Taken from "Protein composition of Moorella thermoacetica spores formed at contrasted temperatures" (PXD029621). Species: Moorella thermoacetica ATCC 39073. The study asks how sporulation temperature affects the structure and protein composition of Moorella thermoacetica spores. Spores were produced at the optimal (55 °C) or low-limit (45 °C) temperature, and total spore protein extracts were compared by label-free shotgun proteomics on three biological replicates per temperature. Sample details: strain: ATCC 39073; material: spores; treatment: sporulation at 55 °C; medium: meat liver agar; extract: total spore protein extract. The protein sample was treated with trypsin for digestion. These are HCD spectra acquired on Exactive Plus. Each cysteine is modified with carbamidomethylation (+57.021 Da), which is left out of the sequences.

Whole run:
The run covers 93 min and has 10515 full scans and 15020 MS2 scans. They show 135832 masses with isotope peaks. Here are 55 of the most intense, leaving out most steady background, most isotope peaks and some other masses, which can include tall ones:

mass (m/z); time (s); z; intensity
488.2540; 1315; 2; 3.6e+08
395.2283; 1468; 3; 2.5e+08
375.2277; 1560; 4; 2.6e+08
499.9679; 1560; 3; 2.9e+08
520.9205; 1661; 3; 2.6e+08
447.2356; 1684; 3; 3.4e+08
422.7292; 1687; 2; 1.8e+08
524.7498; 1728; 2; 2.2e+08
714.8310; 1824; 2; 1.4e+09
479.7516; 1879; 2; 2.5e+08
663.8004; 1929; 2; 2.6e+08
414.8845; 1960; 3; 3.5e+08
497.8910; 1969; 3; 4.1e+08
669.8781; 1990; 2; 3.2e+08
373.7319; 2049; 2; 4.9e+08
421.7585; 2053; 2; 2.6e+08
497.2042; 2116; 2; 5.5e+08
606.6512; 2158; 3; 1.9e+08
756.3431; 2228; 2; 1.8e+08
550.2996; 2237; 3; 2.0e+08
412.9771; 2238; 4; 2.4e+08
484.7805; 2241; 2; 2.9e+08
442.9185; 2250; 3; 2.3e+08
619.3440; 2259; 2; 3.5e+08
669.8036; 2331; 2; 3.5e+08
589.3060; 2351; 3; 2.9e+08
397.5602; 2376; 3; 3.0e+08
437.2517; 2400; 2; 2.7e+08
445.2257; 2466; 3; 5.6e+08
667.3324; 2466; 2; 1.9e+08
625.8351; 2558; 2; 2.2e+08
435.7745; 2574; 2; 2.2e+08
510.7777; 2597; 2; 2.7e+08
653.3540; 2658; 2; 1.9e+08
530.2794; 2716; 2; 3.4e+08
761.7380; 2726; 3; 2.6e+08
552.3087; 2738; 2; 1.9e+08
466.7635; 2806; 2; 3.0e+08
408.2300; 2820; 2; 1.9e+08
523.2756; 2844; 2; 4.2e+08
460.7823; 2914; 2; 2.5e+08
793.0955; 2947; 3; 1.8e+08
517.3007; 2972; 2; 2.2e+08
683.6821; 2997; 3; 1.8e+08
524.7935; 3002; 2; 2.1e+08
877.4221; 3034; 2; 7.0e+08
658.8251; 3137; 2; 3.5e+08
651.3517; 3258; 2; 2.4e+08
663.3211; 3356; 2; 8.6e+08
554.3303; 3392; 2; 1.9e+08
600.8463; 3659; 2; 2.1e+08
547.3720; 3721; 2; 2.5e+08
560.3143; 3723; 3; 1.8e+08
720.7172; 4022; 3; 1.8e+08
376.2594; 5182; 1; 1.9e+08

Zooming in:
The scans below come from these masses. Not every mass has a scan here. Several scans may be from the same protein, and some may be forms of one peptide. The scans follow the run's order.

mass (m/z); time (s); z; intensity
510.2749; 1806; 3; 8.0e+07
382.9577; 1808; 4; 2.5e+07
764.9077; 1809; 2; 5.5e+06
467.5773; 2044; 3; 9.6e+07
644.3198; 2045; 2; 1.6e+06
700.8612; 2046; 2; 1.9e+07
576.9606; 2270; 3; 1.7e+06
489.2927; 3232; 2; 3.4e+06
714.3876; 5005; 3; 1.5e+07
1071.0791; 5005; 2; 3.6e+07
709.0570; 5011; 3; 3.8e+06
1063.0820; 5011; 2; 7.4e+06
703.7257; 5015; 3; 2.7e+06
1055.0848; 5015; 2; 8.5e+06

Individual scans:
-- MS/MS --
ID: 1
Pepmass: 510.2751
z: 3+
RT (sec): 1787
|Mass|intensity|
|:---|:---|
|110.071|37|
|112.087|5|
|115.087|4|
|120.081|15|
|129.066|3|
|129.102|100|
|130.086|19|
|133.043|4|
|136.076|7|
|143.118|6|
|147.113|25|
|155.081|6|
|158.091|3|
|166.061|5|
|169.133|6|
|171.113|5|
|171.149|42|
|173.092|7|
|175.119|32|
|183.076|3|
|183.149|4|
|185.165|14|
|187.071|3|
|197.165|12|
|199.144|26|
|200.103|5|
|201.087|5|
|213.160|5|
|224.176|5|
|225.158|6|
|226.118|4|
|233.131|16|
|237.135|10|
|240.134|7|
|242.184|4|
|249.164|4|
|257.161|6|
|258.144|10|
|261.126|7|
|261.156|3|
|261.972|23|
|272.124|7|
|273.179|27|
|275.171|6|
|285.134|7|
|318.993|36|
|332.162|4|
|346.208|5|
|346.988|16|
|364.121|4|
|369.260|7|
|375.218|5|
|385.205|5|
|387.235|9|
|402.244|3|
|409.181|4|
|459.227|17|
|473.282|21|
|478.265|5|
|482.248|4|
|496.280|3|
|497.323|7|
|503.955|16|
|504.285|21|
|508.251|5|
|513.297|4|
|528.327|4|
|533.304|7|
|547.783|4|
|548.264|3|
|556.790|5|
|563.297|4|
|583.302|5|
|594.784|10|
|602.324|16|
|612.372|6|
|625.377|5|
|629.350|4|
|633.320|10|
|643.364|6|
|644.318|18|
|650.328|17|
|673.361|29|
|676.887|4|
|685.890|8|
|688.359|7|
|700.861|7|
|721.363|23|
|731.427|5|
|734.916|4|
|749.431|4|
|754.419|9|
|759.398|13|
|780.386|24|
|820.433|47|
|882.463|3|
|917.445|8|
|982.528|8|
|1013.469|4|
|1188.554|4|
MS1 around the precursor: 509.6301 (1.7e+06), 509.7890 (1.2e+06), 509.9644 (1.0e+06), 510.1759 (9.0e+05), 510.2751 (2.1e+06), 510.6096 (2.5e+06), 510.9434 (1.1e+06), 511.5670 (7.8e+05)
Leading candidate: KLVGDVHFESAAQK (0.99)
Source protein: Bifunctional protein FolD (folD, Q2RIB4)
Peak identities: 129.102 [y1-H2O], 110.071 [Imm-H], 147.113 [y1], 780.386 [y7], 130.086 [y1-NH3], 644.318 [y12^2], 459.227 [y8^2], 120.081 [Imm-F], 258.144 [y2-NH3], 633.320 [y6], 594.784 [y11^2], 917.445 [y8], 700.861 [y13^2], 272.124 [int. VGD], 275.171 [y2], 612.372 [b6], 225.158 [b2-NH3], 257.161 [y2-H2O], 583.302 [b11-H2O^2], 385.205 [int. LVGD], 346.208 [y3], 556.790 [b10^2], 375.218 [b7^2], 224.176 [b2-H2O], 409.181 [int. GDVH], 242.184 [b2], 547.783 [b10-H2O^2], 1188.554 [y11], 749.431 [b7], 496.280 [b5-NH3]

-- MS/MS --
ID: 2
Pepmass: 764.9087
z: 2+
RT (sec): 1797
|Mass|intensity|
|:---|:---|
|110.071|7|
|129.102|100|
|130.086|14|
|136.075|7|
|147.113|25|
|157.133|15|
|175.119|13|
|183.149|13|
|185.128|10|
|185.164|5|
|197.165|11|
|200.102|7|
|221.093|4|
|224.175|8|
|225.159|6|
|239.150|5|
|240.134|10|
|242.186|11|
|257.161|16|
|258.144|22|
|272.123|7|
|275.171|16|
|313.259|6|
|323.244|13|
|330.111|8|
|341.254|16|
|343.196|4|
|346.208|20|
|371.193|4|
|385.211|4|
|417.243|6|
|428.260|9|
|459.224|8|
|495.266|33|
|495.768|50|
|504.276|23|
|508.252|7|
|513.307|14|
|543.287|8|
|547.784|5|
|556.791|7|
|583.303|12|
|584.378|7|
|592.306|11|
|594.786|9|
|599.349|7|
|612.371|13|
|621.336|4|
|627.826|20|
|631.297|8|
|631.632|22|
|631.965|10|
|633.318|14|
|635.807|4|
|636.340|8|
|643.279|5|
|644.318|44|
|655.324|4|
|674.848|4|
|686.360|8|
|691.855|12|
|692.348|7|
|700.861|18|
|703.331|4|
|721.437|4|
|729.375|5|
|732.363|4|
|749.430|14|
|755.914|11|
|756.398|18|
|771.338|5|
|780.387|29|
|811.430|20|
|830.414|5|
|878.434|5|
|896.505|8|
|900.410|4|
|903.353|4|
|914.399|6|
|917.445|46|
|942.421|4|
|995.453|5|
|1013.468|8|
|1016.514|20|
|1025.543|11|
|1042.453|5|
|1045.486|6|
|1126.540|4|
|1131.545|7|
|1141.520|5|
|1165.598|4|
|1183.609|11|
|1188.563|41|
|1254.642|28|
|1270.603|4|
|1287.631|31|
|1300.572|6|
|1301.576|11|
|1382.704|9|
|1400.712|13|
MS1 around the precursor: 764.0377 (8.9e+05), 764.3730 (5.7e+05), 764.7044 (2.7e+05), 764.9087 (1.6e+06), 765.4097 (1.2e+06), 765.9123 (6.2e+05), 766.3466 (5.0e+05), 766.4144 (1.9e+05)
Same neutral mass as scan 1, in a different charge state and at about the same time. Recurring here: that scan's y6, y7, y8, y8^2, y11, y11^2, y12^2 and y13^2.
Leading candidate: KLVGDVHFESAAQK (0.99)
Source protein: Bifunctional protein FolD (folD, Q2RIB4)
Peak identities: 129.102 [y1-H2O], 917.445 [y8], 644.318 [y12^2], 1188.563 [y11], 1287.631 [y12], 780.387 [y7], 1254.642 [b12], 147.113 [y1], 504.276 [y5], 258.144 [y2-NH3], 346.208 [y3], 1016.514 [y9], 627.826 [b12^2], 700.861 [y13^2], 756.398 [p-NH3^2], 341.254 [b3], 257.161 [y2-H2O], 275.171 [y2], 633.318 [y6], 130.086 [y1-NH3], 513.307 [b5], 749.430 [b7], 323.244 [b3-H2O], 612.371 [b6], 1400.712 [y13], 691.855 [b13^2], 583.303 [b11-H2O^2], 242.186 [b2], 592.306 [b11^2], 1183.609 [b11], 1025.543 [b9], 594.786 [y11^2], 1382.704 [b13], 224.175 [b2-H2O], 459.224 [y8^2], 896.505 [b8], 556.791 [b10^2], 1131.545 [y10], 272.123 [int. VGD], 692.348 [y13-NH3^2], 200.102 [int. AQ], 110.071 [Imm-H], 584.378 [a6], 417.243 [y4], 225.159 [b2-NH3], 313.259 [a3], 547.784 [b10-H2O^2], 1165.598 [b11-H2O], 371.193 [int. VGDV], 635.807 [y12-NH3^2], 721.437 [a7], 1270.603 [y12-NH3]

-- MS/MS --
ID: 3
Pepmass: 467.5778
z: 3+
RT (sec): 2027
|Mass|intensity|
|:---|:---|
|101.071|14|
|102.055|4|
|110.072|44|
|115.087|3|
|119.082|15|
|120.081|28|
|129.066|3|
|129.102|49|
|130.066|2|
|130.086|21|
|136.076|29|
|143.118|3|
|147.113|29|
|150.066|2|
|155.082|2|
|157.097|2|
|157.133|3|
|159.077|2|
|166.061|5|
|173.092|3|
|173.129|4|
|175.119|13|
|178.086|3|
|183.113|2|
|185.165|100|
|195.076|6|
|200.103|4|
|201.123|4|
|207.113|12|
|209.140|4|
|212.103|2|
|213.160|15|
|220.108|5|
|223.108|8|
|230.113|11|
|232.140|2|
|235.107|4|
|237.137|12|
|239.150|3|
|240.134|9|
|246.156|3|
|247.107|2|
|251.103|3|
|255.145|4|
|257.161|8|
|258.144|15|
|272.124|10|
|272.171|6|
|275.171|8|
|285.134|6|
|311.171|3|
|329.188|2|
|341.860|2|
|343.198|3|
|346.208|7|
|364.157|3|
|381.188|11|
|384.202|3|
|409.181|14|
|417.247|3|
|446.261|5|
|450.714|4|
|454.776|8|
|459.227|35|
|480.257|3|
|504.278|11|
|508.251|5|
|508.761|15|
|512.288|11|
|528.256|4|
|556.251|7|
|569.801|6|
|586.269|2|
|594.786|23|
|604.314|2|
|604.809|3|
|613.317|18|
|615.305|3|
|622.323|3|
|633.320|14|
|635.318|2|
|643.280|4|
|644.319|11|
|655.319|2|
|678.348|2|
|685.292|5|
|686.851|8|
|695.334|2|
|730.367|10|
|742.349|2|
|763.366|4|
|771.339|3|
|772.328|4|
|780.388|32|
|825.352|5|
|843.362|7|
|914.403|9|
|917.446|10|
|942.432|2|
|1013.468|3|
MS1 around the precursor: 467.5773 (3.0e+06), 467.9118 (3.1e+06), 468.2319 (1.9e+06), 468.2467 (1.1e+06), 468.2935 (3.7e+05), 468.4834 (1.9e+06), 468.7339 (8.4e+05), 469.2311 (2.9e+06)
Relative to scan 2, this peptide measures about 128.09 Da lighter. Shared peaks include that scan's y4, y5, y6, y7, y8, y8^2, y11^2 and y12^2. Shifted by that mass, divided by the ion's charge: that scan's b3 to 213.160 (b2 here), b11^2 to 528.256 (b10^2 here).
Leading candidate: LVGDVHFESAAQK (0.99)
Source protein: Bifunctional protein FolD (folD, Q2RIB4)
Peak identities: 185.165 [a2], 129.102 [y1-H2O], 110.072 [Imm-H], 459.227 [y8^2], 780.388 [y7], 147.113 [y1], 120.081 [Imm-F], 594.786 [y11^2], 130.086 [y1-NH3], 258.144 [y2-NH3], 213.160 [b2], 508.761 [y9^2], 633.320 [y6], 101.071 [Imm-Q], 409.181 [int. GDVH], 237.137 [int. VH], 504.278 [y5], 230.113 [int. SAA], 644.319 [y12^2], 917.446 [y8], 272.124 [int. VGD], 257.161 [y2-H2O], 275.171 [y2], 346.208 [y3], 285.134 [int. HF], 102.055 [Imm-E], 209.140 [int. VH-CO], 200.103 [int. AQ], 528.256 [b10^2], 763.366 [y7-NH3], 450.714 [y8-NH3^2], 417.247 [y4], 384.202 [int. VHF], 311.171 [b6^2], 615.305 [y6-H2O], 212.103 [int. SAA-H2O], 635.318 [y12-H2O^2], 157.097 [int. VG], 159.077 [int. SA], 586.269 [y11-NH3^2]

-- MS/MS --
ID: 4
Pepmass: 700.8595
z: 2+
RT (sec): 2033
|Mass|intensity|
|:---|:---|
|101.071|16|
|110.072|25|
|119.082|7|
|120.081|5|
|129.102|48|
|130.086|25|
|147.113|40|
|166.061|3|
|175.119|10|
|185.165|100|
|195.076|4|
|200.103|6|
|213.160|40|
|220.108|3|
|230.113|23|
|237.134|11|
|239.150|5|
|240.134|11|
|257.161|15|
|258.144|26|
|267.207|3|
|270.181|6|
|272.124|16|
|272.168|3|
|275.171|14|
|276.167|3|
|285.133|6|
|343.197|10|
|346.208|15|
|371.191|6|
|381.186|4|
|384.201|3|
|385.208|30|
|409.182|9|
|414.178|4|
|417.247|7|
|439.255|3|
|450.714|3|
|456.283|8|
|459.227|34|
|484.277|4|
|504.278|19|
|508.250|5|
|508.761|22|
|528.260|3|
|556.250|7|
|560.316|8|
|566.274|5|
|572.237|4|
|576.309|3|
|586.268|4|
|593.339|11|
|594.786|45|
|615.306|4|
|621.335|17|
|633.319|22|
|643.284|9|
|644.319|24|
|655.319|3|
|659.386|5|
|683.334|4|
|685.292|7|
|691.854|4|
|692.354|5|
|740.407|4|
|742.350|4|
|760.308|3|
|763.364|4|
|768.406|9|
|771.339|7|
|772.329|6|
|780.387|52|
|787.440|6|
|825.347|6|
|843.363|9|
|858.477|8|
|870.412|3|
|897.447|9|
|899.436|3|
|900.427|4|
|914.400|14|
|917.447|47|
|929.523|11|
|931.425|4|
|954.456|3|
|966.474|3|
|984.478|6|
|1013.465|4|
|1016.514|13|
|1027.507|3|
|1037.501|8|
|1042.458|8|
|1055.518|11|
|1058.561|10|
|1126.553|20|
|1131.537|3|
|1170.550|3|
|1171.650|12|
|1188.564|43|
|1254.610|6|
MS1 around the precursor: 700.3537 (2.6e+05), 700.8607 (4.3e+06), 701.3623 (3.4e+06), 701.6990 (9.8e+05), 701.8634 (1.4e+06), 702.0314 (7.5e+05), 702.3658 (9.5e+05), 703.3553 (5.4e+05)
The same neutral mass as scan 3, at another charge and at about the same time. The peaks in common include scan 3's y5, y6, y7, y8, y8^2, y9^2, y11^2 and y12^2.
Leading candidate: LVGDVHFESAAQK (0.99)
Source protein: Bifunctional protein FolD (folD, Q2RIB4)
Peak identities: 185.165 [a2], 780.387 [y7], 129.102 [y1-H2O], 917.447 [y8], 594.786 [y11^2], 1188.564 [y11], 147.113 [y1], 213.160 [b2], 459.227 [y8^2], 385.208 [b4], 258.144 [y2-NH3], 110.072 [Imm-H], 130.086 [y1-NH3], 644.319 [y12^2], 230.113 [int. SAA], 633.319 [y6], 508.761 [y9^2], 1126.553 [b11], 504.278 [y5], 621.335 [b6], 272.124 [int. VGD], 101.071 [Imm-Q], 257.161 [y2-H2O], 346.208 [y3], 275.171 [y2], 1016.514 [y9], 1055.518 [b10], 237.134 [int. VH], 593.339 [a6], 768.406 [b7], 409.182 [int. GDVH], 897.447 [b8], 456.283 [a5], 1037.501 [b10-H2O], 417.247 [y4], 1254.610 [b12], 984.478 [b9], 200.103 [int. AQ], 371.191 [int. VGDV], 285.133 [int. HF], 270.181 [b3], 566.274 [y10^2], 120.081 [Imm-F], 692.354 [p-NH3^2], 691.854 [p-H2O^2], 900.427 [y8-NH3], 763.364 [y7-NH3], 484.277 [b5], 586.268 [y11-NH3^2], 615.306 [y6-H2O], 414.178 [int. HFE], 740.407 [a7], 384.201 [int. VHF], 528.260 [b10^2], 1170.550 [y11-H2O], 1131.537 [y10], 450.714 [y8-NH3^2], 966.474 [b9-H2O], 899.436 [y8-H2O]

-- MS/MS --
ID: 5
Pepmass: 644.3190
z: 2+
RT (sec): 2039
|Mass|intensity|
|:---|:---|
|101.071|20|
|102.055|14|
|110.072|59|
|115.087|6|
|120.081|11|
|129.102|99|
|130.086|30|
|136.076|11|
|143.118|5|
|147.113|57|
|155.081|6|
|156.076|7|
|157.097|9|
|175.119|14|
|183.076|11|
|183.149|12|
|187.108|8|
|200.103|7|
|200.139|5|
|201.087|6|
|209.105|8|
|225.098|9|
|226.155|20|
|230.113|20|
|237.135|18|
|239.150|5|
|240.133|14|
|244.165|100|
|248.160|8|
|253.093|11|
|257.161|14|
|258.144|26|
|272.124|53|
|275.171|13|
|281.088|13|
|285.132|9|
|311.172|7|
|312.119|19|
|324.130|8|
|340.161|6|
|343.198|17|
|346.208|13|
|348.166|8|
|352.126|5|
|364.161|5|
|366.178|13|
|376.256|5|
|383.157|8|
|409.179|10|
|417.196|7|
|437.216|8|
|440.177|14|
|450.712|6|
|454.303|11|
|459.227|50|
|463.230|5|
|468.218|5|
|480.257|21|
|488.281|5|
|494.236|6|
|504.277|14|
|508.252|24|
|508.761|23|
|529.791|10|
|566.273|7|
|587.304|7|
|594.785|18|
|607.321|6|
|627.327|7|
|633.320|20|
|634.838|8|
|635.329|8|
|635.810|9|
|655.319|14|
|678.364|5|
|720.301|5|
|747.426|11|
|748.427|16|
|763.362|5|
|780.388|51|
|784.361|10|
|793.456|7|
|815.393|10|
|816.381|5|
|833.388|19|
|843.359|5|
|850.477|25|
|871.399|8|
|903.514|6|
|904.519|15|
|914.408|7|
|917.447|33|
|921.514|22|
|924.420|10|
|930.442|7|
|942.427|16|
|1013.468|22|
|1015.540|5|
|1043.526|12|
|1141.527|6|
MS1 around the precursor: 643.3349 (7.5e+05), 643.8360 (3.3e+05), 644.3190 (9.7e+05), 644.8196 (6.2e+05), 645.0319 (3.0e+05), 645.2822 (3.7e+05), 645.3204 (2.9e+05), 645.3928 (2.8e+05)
Compared with scan 4, this peptide measures about 113.08 Da lighter. The two peak together, so the shorter may have broken off the longer in the ion source. The peaks in common include that scan's y5, y6, y7, y8, y8^2, y9^2, y10^2 and y11^2. Shifted by that mass: that scan's b3 to 157.097 (b2 here), b4 to 272.124 (b3 here), b6 to 508.252 (b5 here), b7 to 655.319 (b6 here), b8 to 784.361 (b7 here).
Leading candidate: VGDVHFESAAQK (0.99)
Source protein: Bifunctional protein FolD (folD, Q2RIB4)
Peak identities: 129.102 [a2], 110.072 [Imm-H], 147.113 [y1], 272.124 [b3], 780.388 [y7], 459.227 [y8^2], 917.447 [y8], 130.086 [y1-NH3], 258.144 [y2-NH3], 508.252 [b5], 508.761 [y9^2], 1013.468 [b10], 480.257 [a5], 101.071 [Imm-Q], 230.113 [int. SAA], 633.320 [y6], 594.785 [y11^2], 237.135 [int. VH], 942.427 [b9], 504.277 [y5], 655.319 [b6], 102.055 [Imm-E], 257.161 [y2-H2O], 346.208 [y3], 275.171 [y2], 120.081 [Imm-F], 924.420 [b9-H2O], 784.361 [b7], 635.810 [p-NH3^2], 285.132 [int. HF], 157.097 [b2], 871.399 [b8], 566.273 [y10^2], 200.103 [int. AQ], 627.327 [a6], 1141.527 [b11], 450.712 [y8-NH3^2], 763.362 [y7-NH3]

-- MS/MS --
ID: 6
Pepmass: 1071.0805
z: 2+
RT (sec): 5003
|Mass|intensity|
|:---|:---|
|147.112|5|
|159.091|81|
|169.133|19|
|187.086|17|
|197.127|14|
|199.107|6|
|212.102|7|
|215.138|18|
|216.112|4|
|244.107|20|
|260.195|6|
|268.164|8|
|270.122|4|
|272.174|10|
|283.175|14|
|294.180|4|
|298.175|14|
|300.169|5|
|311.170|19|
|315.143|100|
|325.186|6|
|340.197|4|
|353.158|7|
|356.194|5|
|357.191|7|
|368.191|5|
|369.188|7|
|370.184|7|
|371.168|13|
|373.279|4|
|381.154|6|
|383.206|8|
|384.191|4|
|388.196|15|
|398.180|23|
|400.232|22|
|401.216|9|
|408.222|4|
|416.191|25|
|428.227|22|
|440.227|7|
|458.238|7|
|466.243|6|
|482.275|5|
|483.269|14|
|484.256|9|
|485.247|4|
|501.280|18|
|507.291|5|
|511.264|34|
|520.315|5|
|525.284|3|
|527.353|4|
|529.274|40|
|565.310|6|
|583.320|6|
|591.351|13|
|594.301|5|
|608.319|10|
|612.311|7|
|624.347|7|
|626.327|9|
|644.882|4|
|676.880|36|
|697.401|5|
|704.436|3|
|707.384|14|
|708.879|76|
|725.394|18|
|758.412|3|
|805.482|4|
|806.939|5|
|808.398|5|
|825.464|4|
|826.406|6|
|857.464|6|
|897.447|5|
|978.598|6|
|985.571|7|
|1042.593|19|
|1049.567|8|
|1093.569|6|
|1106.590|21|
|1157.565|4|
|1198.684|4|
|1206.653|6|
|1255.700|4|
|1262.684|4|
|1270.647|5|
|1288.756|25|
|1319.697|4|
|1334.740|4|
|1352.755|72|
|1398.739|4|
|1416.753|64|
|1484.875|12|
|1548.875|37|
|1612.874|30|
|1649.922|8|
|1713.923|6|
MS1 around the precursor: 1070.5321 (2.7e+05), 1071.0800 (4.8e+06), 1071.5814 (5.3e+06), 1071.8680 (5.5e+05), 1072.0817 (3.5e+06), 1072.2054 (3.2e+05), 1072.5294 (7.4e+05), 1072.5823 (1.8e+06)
Leading candidate: AGWITPVPGGVGPM(ox)TIAM(ox)LLK (0.99)
Source protein: Bifunctional protein FolD (folD, Q2RIB4)
Peak identities: 315.143 [b3], 159.091 [Imm-W], 708.879 [y14^2], 1352.755 [y14-CH4SO], 1416.753 [y14], 529.274 [b5], 1548.875 [y16-CH4SO], 676.880 [y14-CH4SO^2], 511.264 [b5-H2O], 1612.874 [y16], 428.227 [b4], 400.232 [a4], 1106.590 [y10], 244.107 [int. GW], 311.170 [int. VPGG], 1042.593 [y10-CH4SO], 169.133 [int. PV-CO], 725.394 [b7], 501.280 [a5], 215.138 [int. IT], 707.384 [b7-H2O], 197.127 [int. PV], 298.175 [int. TPV], 591.351 [y5], 272.174 [int. WI-CO], 608.319 [b6-H2O], 401.216 [int. WIT], 626.327 [b6], 383.206 [int. WIT-H2O], 1649.922 [y17-CH4SO], 1049.567 [y9], 458.238 [int. GWIT], 985.571 [y9-CH4SO], 357.191 [int. GWI], 212.102 [int. PGG], 199.107 [int. TP], 260.195 [y2], 1713.923 [y17], 857.464 [y17^2], 507.291 [int. PVPGGV], 806.939 [y16^2], 697.401 [a7], 147.112 [y1], 520.315 [y4], 368.191 [int. PGGVG], 300.169 [int. WI], 1262.684 [y12], 1255.700 [y13-CH4SO], 527.353 [y5-CH4SO], 1198.684 [y12-CH4SO], 216.112 [int. GW-CO], 373.279 [y3], 1319.697 [y13], 805.482 [y7], 294.180 [int. PVP], 1398.739 [y14-H2O], 408.222 [int. PVPGG], 825.464 [y17-CH4SO^2], 704.436 [y6], 758.412 [y15^2]

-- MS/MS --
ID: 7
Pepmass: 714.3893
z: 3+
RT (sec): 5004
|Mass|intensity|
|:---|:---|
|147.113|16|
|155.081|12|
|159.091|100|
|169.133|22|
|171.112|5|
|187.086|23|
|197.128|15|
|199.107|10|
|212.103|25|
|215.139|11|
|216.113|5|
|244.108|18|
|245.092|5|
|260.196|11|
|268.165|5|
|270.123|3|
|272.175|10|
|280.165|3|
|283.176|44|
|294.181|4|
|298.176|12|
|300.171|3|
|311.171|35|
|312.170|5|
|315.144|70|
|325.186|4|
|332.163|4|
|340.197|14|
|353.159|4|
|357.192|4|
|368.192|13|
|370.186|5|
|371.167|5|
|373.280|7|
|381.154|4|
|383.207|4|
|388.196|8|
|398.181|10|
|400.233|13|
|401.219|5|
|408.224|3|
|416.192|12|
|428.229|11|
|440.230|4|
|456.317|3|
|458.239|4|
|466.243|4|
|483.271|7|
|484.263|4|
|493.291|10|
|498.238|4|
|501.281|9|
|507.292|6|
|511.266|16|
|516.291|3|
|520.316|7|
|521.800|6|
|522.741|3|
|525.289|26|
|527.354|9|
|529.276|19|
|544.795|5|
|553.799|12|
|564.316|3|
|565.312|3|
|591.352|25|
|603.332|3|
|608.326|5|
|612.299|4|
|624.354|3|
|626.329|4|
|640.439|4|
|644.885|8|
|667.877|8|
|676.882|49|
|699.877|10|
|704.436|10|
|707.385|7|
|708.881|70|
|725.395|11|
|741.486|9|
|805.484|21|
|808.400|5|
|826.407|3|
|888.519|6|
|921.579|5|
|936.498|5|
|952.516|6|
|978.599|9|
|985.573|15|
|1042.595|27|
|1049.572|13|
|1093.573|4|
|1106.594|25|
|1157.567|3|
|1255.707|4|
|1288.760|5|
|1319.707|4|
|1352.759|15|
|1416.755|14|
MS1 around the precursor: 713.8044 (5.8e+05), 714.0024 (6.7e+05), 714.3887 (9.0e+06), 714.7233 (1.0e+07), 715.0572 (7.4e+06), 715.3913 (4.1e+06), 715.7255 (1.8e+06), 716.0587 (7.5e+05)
Same neutral mass as scan 6, at another charge and at about the same time. Recurring here: scan 6's y5, y6, y7, y9, y10, y13, y14 and y14^2.
Leading candidate: AGWITPVPGGVGPM(ox)TIAM(ox)LLK (0.99)
Source protein: Bifunctional protein FolD (folD, Q2RIB4)
Peak identities: 159.091 [Imm-W], 708.881 [y14^2], 315.144 [b3], 676.882 [y14-CH4SO^2], 311.171 [int. VPGG], 1042.595 [y10-CH4SO], 525.289 [y9^2], 1106.594 [y10], 212.103 [int. PGG], 591.352 [y5], 169.133 [int. PV-CO], 805.484 [y7], 529.276 [b5], 244.108 [int. GW], 511.266 [b5-H2O], 147.113 [y1], 197.128 [int. PV], 985.573 [y9-CH4SO], 1352.759 [y14-CH4SO], 1416.755 [y14], 400.233 [a4], 1049.572 [y9], 368.192 [int. PGGVG], 298.176 [int. TPV], 553.799 [y10^2], 155.081 [int. PG], 215.139 [int. IT], 725.395 [b7], 260.196 [y2], 428.229 [b4], 704.436 [y6], 699.877 [y14-H2O^2], 493.291 [y9-CH4SO^2], 272.175 [int. WI-CO], 199.107 [int. TP], 741.486 [y7-CH4SO], 527.354 [y5-CH4SO], 501.281 [a5], 373.280 [y3], 707.385 [b7-H2O], 520.316 [y4], 952.516 [y8], 888.519 [y8-CH4SO], 521.800 [y10-CH4SO^2], 507.292 [int. PVPGGV], 544.795 [y10-H2O^2], 171.112 [int. TP-CO], 401.219 [int. WIT], 216.113 [int. GW-CO], 936.498 [b10], 1255.707 [y13-CH4SO], 1319.707 [y13], 640.439 [y6-CH4SO], 626.329 [b6], 383.207 [int. WIT-H2O], 458.239 [int. GWIT], 357.192 [int. GWI], 294.181 [int. PVP], 332.163 [int. IAM(ox)], 408.224 [int. PVPGG], 456.317 [y4-CH4SO], 300.171 [int. WI], 280.165 [int. TPV-H2O], 603.332 [y11^2]

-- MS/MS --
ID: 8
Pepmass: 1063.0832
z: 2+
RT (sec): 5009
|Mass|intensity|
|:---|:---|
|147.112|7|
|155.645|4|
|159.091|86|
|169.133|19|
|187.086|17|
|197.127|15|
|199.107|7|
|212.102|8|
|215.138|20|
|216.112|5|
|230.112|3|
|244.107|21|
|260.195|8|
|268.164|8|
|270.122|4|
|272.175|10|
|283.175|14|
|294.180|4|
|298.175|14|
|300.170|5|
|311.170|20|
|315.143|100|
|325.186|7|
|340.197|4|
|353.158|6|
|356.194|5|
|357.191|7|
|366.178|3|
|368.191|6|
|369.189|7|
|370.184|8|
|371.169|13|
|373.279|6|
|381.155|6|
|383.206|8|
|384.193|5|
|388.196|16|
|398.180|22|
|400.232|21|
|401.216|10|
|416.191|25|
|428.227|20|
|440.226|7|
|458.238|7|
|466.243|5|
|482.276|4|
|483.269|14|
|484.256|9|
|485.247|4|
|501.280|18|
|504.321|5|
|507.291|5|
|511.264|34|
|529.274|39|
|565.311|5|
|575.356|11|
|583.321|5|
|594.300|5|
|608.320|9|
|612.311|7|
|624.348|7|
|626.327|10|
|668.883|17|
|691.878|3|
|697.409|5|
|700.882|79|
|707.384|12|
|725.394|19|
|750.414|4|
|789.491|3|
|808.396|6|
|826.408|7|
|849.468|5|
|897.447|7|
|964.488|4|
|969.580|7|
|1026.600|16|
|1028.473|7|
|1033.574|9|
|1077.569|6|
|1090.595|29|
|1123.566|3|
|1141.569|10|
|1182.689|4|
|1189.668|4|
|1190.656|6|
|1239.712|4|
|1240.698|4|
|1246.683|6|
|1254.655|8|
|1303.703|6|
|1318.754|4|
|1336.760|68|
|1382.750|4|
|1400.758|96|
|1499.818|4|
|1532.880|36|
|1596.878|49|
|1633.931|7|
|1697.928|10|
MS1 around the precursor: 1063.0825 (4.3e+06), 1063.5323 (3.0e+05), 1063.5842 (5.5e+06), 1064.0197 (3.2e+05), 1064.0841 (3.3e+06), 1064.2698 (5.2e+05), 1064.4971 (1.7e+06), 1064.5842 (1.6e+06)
Compared with scan 7, the neutral mass is about 15.99 Da lighter. Shared peaks include that scan's b3, b4, b5, b6, b7, y1, y2 and y3. Shifted by that mass: scan 7's y4 to 504.321, y5 to 575.356, y7 to 789.491, y9 to 1033.574, y10 to 1090.595.
Leading candidate: AGWITPVPGGVGPM(ox)TIAMLLK (0.99)
Source protein: Bifunctional protein FolD (folD, Q2RIB4)
Peak identities: 315.143 [b3], 1400.758 [y14], 159.091 [Imm-W], 700.882 [y14^2], 1336.760 [y14-CH4SO], 1596.878 [y16], 529.274 [b5], 1532.880 [y16-CH4SO], 511.264 [b5-H2O], 1090.595 [y10], 400.232 [a4], 244.107 [int. GW], 428.227 [b4], 215.138 [int. IT], 311.170 [int. VPGG], 169.133 [int. PV-CO], 725.394 [b7], 501.280 [a5], 668.883 [y14-CH4SO^2], 1026.600 [y10-CH4SO], 197.127 [int. PV], 298.175 [int. TPV], 707.384 [b7-H2O], 575.356 [y5], 272.175 [int. WI-CO], 1697.928 [y17], 401.216 [int. WIT], 626.327 [b6], 1033.574 [y9], 608.320 [b6-H2O], 383.206 [int. WIT-H2O], 260.195 [y2], 212.102 [int. PGG], 147.112 [y1], 1633.931 [y17-CH4SO], 969.580 [y9-CH4SO], 458.238 [int. GWIT], 357.191 [int. GWI], 199.107 [int. TP], 1303.703 [y13], 373.279 [y3], 1246.683 [y12], 368.191 [int. PGGVG], 504.321 [y4], 300.170 [int. WI], 216.112 [int. GW-CO], 507.291 [int. PVPGGV], 849.468 [y17^2], 1382.750 [y14-H2O], 294.180 [int. PVP], 1189.668 [y11], 1182.689 [y12-CH4SO], 750.414 [y15^2], 1239.712 [y13-CH4SO], 1499.818 [y15], 789.491 [y7], 691.878 [y14-H2O^2]

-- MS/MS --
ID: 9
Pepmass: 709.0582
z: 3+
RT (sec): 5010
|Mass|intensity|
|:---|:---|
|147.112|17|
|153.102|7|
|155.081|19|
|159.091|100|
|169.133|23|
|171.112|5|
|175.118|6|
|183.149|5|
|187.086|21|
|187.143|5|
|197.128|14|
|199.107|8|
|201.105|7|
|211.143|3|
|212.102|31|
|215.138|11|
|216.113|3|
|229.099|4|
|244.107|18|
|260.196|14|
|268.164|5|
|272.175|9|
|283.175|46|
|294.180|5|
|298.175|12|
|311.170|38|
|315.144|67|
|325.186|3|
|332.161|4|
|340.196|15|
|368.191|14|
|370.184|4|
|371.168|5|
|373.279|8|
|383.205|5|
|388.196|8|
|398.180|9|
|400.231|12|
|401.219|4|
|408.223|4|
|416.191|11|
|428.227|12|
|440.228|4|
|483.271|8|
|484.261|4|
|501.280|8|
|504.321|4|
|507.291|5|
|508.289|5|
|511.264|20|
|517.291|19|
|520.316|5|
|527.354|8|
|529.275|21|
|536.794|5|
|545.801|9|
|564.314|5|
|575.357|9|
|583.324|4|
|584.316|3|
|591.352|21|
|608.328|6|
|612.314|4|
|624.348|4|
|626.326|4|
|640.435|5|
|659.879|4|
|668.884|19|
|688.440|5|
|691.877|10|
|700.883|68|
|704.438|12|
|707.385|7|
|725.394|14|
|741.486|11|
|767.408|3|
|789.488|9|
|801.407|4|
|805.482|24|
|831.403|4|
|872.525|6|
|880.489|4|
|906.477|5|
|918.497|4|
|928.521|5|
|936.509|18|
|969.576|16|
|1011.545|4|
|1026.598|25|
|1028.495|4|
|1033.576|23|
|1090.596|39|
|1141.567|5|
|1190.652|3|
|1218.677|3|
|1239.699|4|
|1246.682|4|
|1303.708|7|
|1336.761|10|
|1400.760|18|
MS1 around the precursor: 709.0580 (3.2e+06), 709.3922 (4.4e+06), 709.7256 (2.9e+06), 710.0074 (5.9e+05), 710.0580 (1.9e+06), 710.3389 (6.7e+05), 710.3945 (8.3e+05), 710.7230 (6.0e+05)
Same neutral mass as scan 8, at another charge and at about the same time. A modification may sit on another residue here, which would move the fragments between the two sites. The peaks in common include scan 8's y2, y3, y9, y10, y12, y13, y14 and y14^2.
Leading candidate: AGWITPVPGGVGPMTIAM(ox)LLK (0.95)
Source protein: Bifunctional protein FolD (folD, Q2RIB4)
Peak identities: 159.091 [Imm-W], 700.883 [y14^2], 315.144 [b3], 1090.596 [y10], 311.170 [int. VPGG], 212.102 [int. PGG], 1026.598 [y10-CH4SO], 805.482 [y7], 1033.576 [y9], 169.133 [int. PV-CO], 529.275 [b5], 591.352 [y5], 511.264 [b5-H2O], 668.884 [y14-CH4SO^2], 517.291 [y9^2], 155.081 [int. PG], 244.107 [int. GW], 1400.760 [y14], 147.112 [y1], 969.576 [y9-CH4SO], 197.128 [int. PV], 368.191 [int. PGGVG], 725.394 [b7], 260.196 [y2], 298.175 [int. TPV], 428.227 [b4], 400.231 [a4], 704.438 [y6], 215.138 [int. IT], 741.486 [y7-CH4SO], 1336.761 [y14-CH4SO], 691.877 [y14-H2O^2], 545.801 [y10^2], 373.279 [y3], 199.107 [int. TP], 501.280 [a5], 527.354 [y5-CH4SO], 707.385 [b7-H2O], 201.105 [int. PM-CO], 1303.708 [y13], 872.525 [y8-CH4SO], 508.289 [y9-H2O^2], 520.316 [y4], 187.143 [y3^2], 507.291 [int. PVPGGV], 536.794 [y10-H2O^2], 171.112 [int. TP-CO], 383.205 [int. WIT-H2O], 294.180 [int. PVP], 640.435 [y6-CH4SO], 408.223 [int. PVPGG], 626.326 [b6], 332.161 [int. IAM(ox)], 401.219 [int. WIT], 229.099 [int. PM], 1246.682 [y12], 216.113 [int. GW-CO]

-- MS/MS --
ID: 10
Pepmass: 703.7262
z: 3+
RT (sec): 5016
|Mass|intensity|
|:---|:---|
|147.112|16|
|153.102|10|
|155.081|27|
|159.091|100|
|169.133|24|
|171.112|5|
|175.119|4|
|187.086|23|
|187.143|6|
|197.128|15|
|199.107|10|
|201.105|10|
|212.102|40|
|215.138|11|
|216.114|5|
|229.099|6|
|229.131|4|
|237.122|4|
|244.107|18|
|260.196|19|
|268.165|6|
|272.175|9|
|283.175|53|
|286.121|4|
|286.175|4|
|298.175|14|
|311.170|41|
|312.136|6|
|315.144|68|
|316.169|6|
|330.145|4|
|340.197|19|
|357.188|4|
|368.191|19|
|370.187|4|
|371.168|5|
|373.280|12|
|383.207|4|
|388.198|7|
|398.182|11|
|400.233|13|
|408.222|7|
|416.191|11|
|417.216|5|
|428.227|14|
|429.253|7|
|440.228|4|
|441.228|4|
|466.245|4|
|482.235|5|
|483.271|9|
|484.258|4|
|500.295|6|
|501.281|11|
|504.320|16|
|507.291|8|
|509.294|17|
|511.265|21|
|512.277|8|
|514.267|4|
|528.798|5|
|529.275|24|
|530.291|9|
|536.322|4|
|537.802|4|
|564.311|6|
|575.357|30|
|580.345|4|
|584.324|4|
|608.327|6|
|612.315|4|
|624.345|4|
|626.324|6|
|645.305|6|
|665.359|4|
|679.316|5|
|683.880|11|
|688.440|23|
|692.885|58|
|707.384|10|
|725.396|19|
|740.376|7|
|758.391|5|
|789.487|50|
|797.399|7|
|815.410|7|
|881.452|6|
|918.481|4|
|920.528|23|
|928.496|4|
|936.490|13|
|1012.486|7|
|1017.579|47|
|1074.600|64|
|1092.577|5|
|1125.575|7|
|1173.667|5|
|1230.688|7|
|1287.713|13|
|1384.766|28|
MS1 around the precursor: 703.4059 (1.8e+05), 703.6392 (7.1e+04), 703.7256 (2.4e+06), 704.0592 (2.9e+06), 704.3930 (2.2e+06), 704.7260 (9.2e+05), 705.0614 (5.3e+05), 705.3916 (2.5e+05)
Compared with scan 8, this peptide measures about 16.00 Da lighter. The peaks in common include scan 8's b6, b7, y1, y2, y3, y4, y5 and y7. Moved by the same mass: that scan's y9 to 1017.579, y10 to 1074.600, y11 to 1173.667, y12 to 1230.688, y13 to 1287.713.
Leading candidate: AGWITPVPGGVGPMTIAMLLK (0.99)
Source protein: Bifunctional protein FolD (folD, Q2RIB4)
Peak identities: 159.091 [Imm-W], 315.144 [b3], 1074.600 [y10], 692.885 [y14^2], 789.487 [y7], 1017.579 [y9], 311.170 [int. VPGG], 212.102 [int. PGG], 575.357 [y5], 1384.766 [y14], 155.081 [int. PG], 529.275 [b5], 169.133 [int. PV-CO], 688.440 [y6], 920.528 [y8], 511.265 [b5-H2O], 368.191 [int. PGGVG], 725.396 [b7], 260.196 [y2], 244.107 [int. GW], 509.294 [y9^2], 147.112 [y1], 504.320 [y4], 197.128 [int. PV], 298.175 [int. TPV], 428.227 [b4], 400.233 [a4], 936.490 [b10], 1287.713 [y13], 373.280 [y3], 215.138 [int. IT], 683.880 [y14-H2O^2], 501.281 [a5], 201.105 [int. PM-CO], 199.107 [int. TP], 707.384 [b7-H2O], 507.291 [int. PVPGGV], 1230.688 [y12], 429.253 [int. IAML], 408.222 [int. PVPGG], 626.324 [b6], 229.099 [int. PM], 312.136 [int. PMT-H2O], 268.165 [int. TIA-H2O], 645.305 [int. PMTIAM], 187.143 [y3^2], 316.169 [int. IAM], 171.112 [int. TP-CO], 528.798 [y10-H2O^2], 1092.577 [b12], 1173.667 [y11], 417.216 [int. MTIA], 216.114 [int. GW-CO], 330.145 [int. PMT], 537.802 [y10^2], 286.175 [int. TIA], 514.267 [int. PMTIA], 357.188 [int. GWI], 286.121 [int. GPM], 918.481 [b10-H2O]

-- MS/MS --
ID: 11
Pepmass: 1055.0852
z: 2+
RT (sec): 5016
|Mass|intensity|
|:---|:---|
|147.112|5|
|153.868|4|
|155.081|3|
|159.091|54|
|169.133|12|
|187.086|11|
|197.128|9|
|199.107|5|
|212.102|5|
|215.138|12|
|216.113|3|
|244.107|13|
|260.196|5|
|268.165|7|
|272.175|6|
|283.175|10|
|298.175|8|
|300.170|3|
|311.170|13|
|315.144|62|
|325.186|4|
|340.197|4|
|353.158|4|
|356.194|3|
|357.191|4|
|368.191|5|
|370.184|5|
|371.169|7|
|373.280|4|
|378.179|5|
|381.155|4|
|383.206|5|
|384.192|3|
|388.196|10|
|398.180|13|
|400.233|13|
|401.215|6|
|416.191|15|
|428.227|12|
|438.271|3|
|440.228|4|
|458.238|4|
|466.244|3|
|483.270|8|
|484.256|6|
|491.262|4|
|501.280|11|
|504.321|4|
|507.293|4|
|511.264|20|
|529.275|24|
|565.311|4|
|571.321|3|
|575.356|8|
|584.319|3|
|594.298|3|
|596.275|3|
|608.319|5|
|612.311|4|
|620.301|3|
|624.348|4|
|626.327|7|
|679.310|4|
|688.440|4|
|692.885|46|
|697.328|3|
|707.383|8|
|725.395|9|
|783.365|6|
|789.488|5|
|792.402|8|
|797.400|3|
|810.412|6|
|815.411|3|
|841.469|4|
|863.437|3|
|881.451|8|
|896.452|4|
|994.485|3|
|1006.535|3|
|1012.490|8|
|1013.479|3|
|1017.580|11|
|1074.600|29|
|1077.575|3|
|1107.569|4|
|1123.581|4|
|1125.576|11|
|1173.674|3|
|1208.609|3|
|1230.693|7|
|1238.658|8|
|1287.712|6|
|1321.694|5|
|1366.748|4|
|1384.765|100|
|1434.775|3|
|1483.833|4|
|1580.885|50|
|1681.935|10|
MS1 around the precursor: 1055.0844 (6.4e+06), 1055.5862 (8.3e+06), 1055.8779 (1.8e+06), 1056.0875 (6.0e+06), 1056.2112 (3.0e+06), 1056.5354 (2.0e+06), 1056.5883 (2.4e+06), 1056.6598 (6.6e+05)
The same neutral mass as scan 10, at another charge and at about the same time. The peaks in common include scan 10's y7, y9, y10, y11, y12, y13, y14 and y14^2.
Leading candidate: AGWITPVPGGVGPMTIAMLLK (0.99)
Source protein: Bifunctional protein FolD (folD, Q2RIB4)
Peak identities: 1384.765 [y14], 315.144 [b3], 159.091 [Imm-W], 1580.885 [y16], 692.885 [y14^2], 1074.600 [y10], 529.275 [b5], 511.264 [b5-H2O], 244.107 [int. GW], 400.233 [a4], 311.170 [int. VPGG], 169.133 [int. PV-CO], 428.227 [b4], 215.138 [int. IT], 1017.580 [y9], 501.280 [a5], 1681.935 [y17], 725.395 [b7], 197.128 [int. PV], 575.356 [y5], 707.383 [b7-H2O], 298.175 [int. TPV], 1230.693 [y12], 626.327 [b6], 1287.712 [y13], 272.175 [int. WI-CO], 260.196 [y2], 212.102 [int. PGG], 608.319 [b6-H2O], 789.488 [y7], 147.112 [y1], 199.107 [int. TP], 368.191 [int. PGGVG], 458.238 [int. GWIT], 1483.833 [y15], 1366.748 [y14-H2O], 504.321 [y4], 688.440 [y6], 357.191 [int. GWI], 373.280 [y3], 841.469 [y17^2], 507.293 [int. PVPGGV], 1173.674 [y11], 216.113 [int. GW-CO], 300.170 [int. WI], 155.081 [int. PG]
Another precursor seems to contribute: FGVPAVVAINAFPTDTEAELNLLYELCAK, charge 3, m/z 1055.88; its peaks: 378.179 [y3], 401.215 [b4], 491.262 [y4], 571.321 [b6], 620.301 [y5], 783.365 [y6], 896.452 [y7], 1123.581 [y9]

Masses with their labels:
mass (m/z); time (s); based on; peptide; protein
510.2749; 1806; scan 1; KLVGDVHFESAAQK; folD
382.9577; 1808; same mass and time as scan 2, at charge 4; KLVGDVHFESAAQK; folD
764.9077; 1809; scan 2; KLVGDVHFESAAQK; folD
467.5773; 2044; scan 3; LVGDVHFESAAQK; folD
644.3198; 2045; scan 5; VGDVHFESAAQK; folD
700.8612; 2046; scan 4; LVGDVHFESAAQK; folD
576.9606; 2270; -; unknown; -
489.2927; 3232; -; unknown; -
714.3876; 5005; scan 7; AGWITPVPGGVGPM(ox)TIAM(ox)LLK; folD
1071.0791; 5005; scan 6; AGWITPVPGGVGPM(ox)TIAM(ox)LLK; folD
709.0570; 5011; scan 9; AGWITPVPGGVGPMTIAM(ox)LLK; folD
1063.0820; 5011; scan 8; AGWITPVPGGVGPM(ox)TIAMLLK; folD
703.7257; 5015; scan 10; AGWITPVPGGVGPMTIAMLLK; folD
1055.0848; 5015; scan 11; AGWITPVPGGVGPMTIAMLLK; folD

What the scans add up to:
- Scans 1, 2, 3, 4, 5, 6, 7, 8, 9, 10 and 11: 4 peptides of Bifunctional protein FolD (folD, Q2RIB4). These scans cover residues 238-272 of its 280 residues.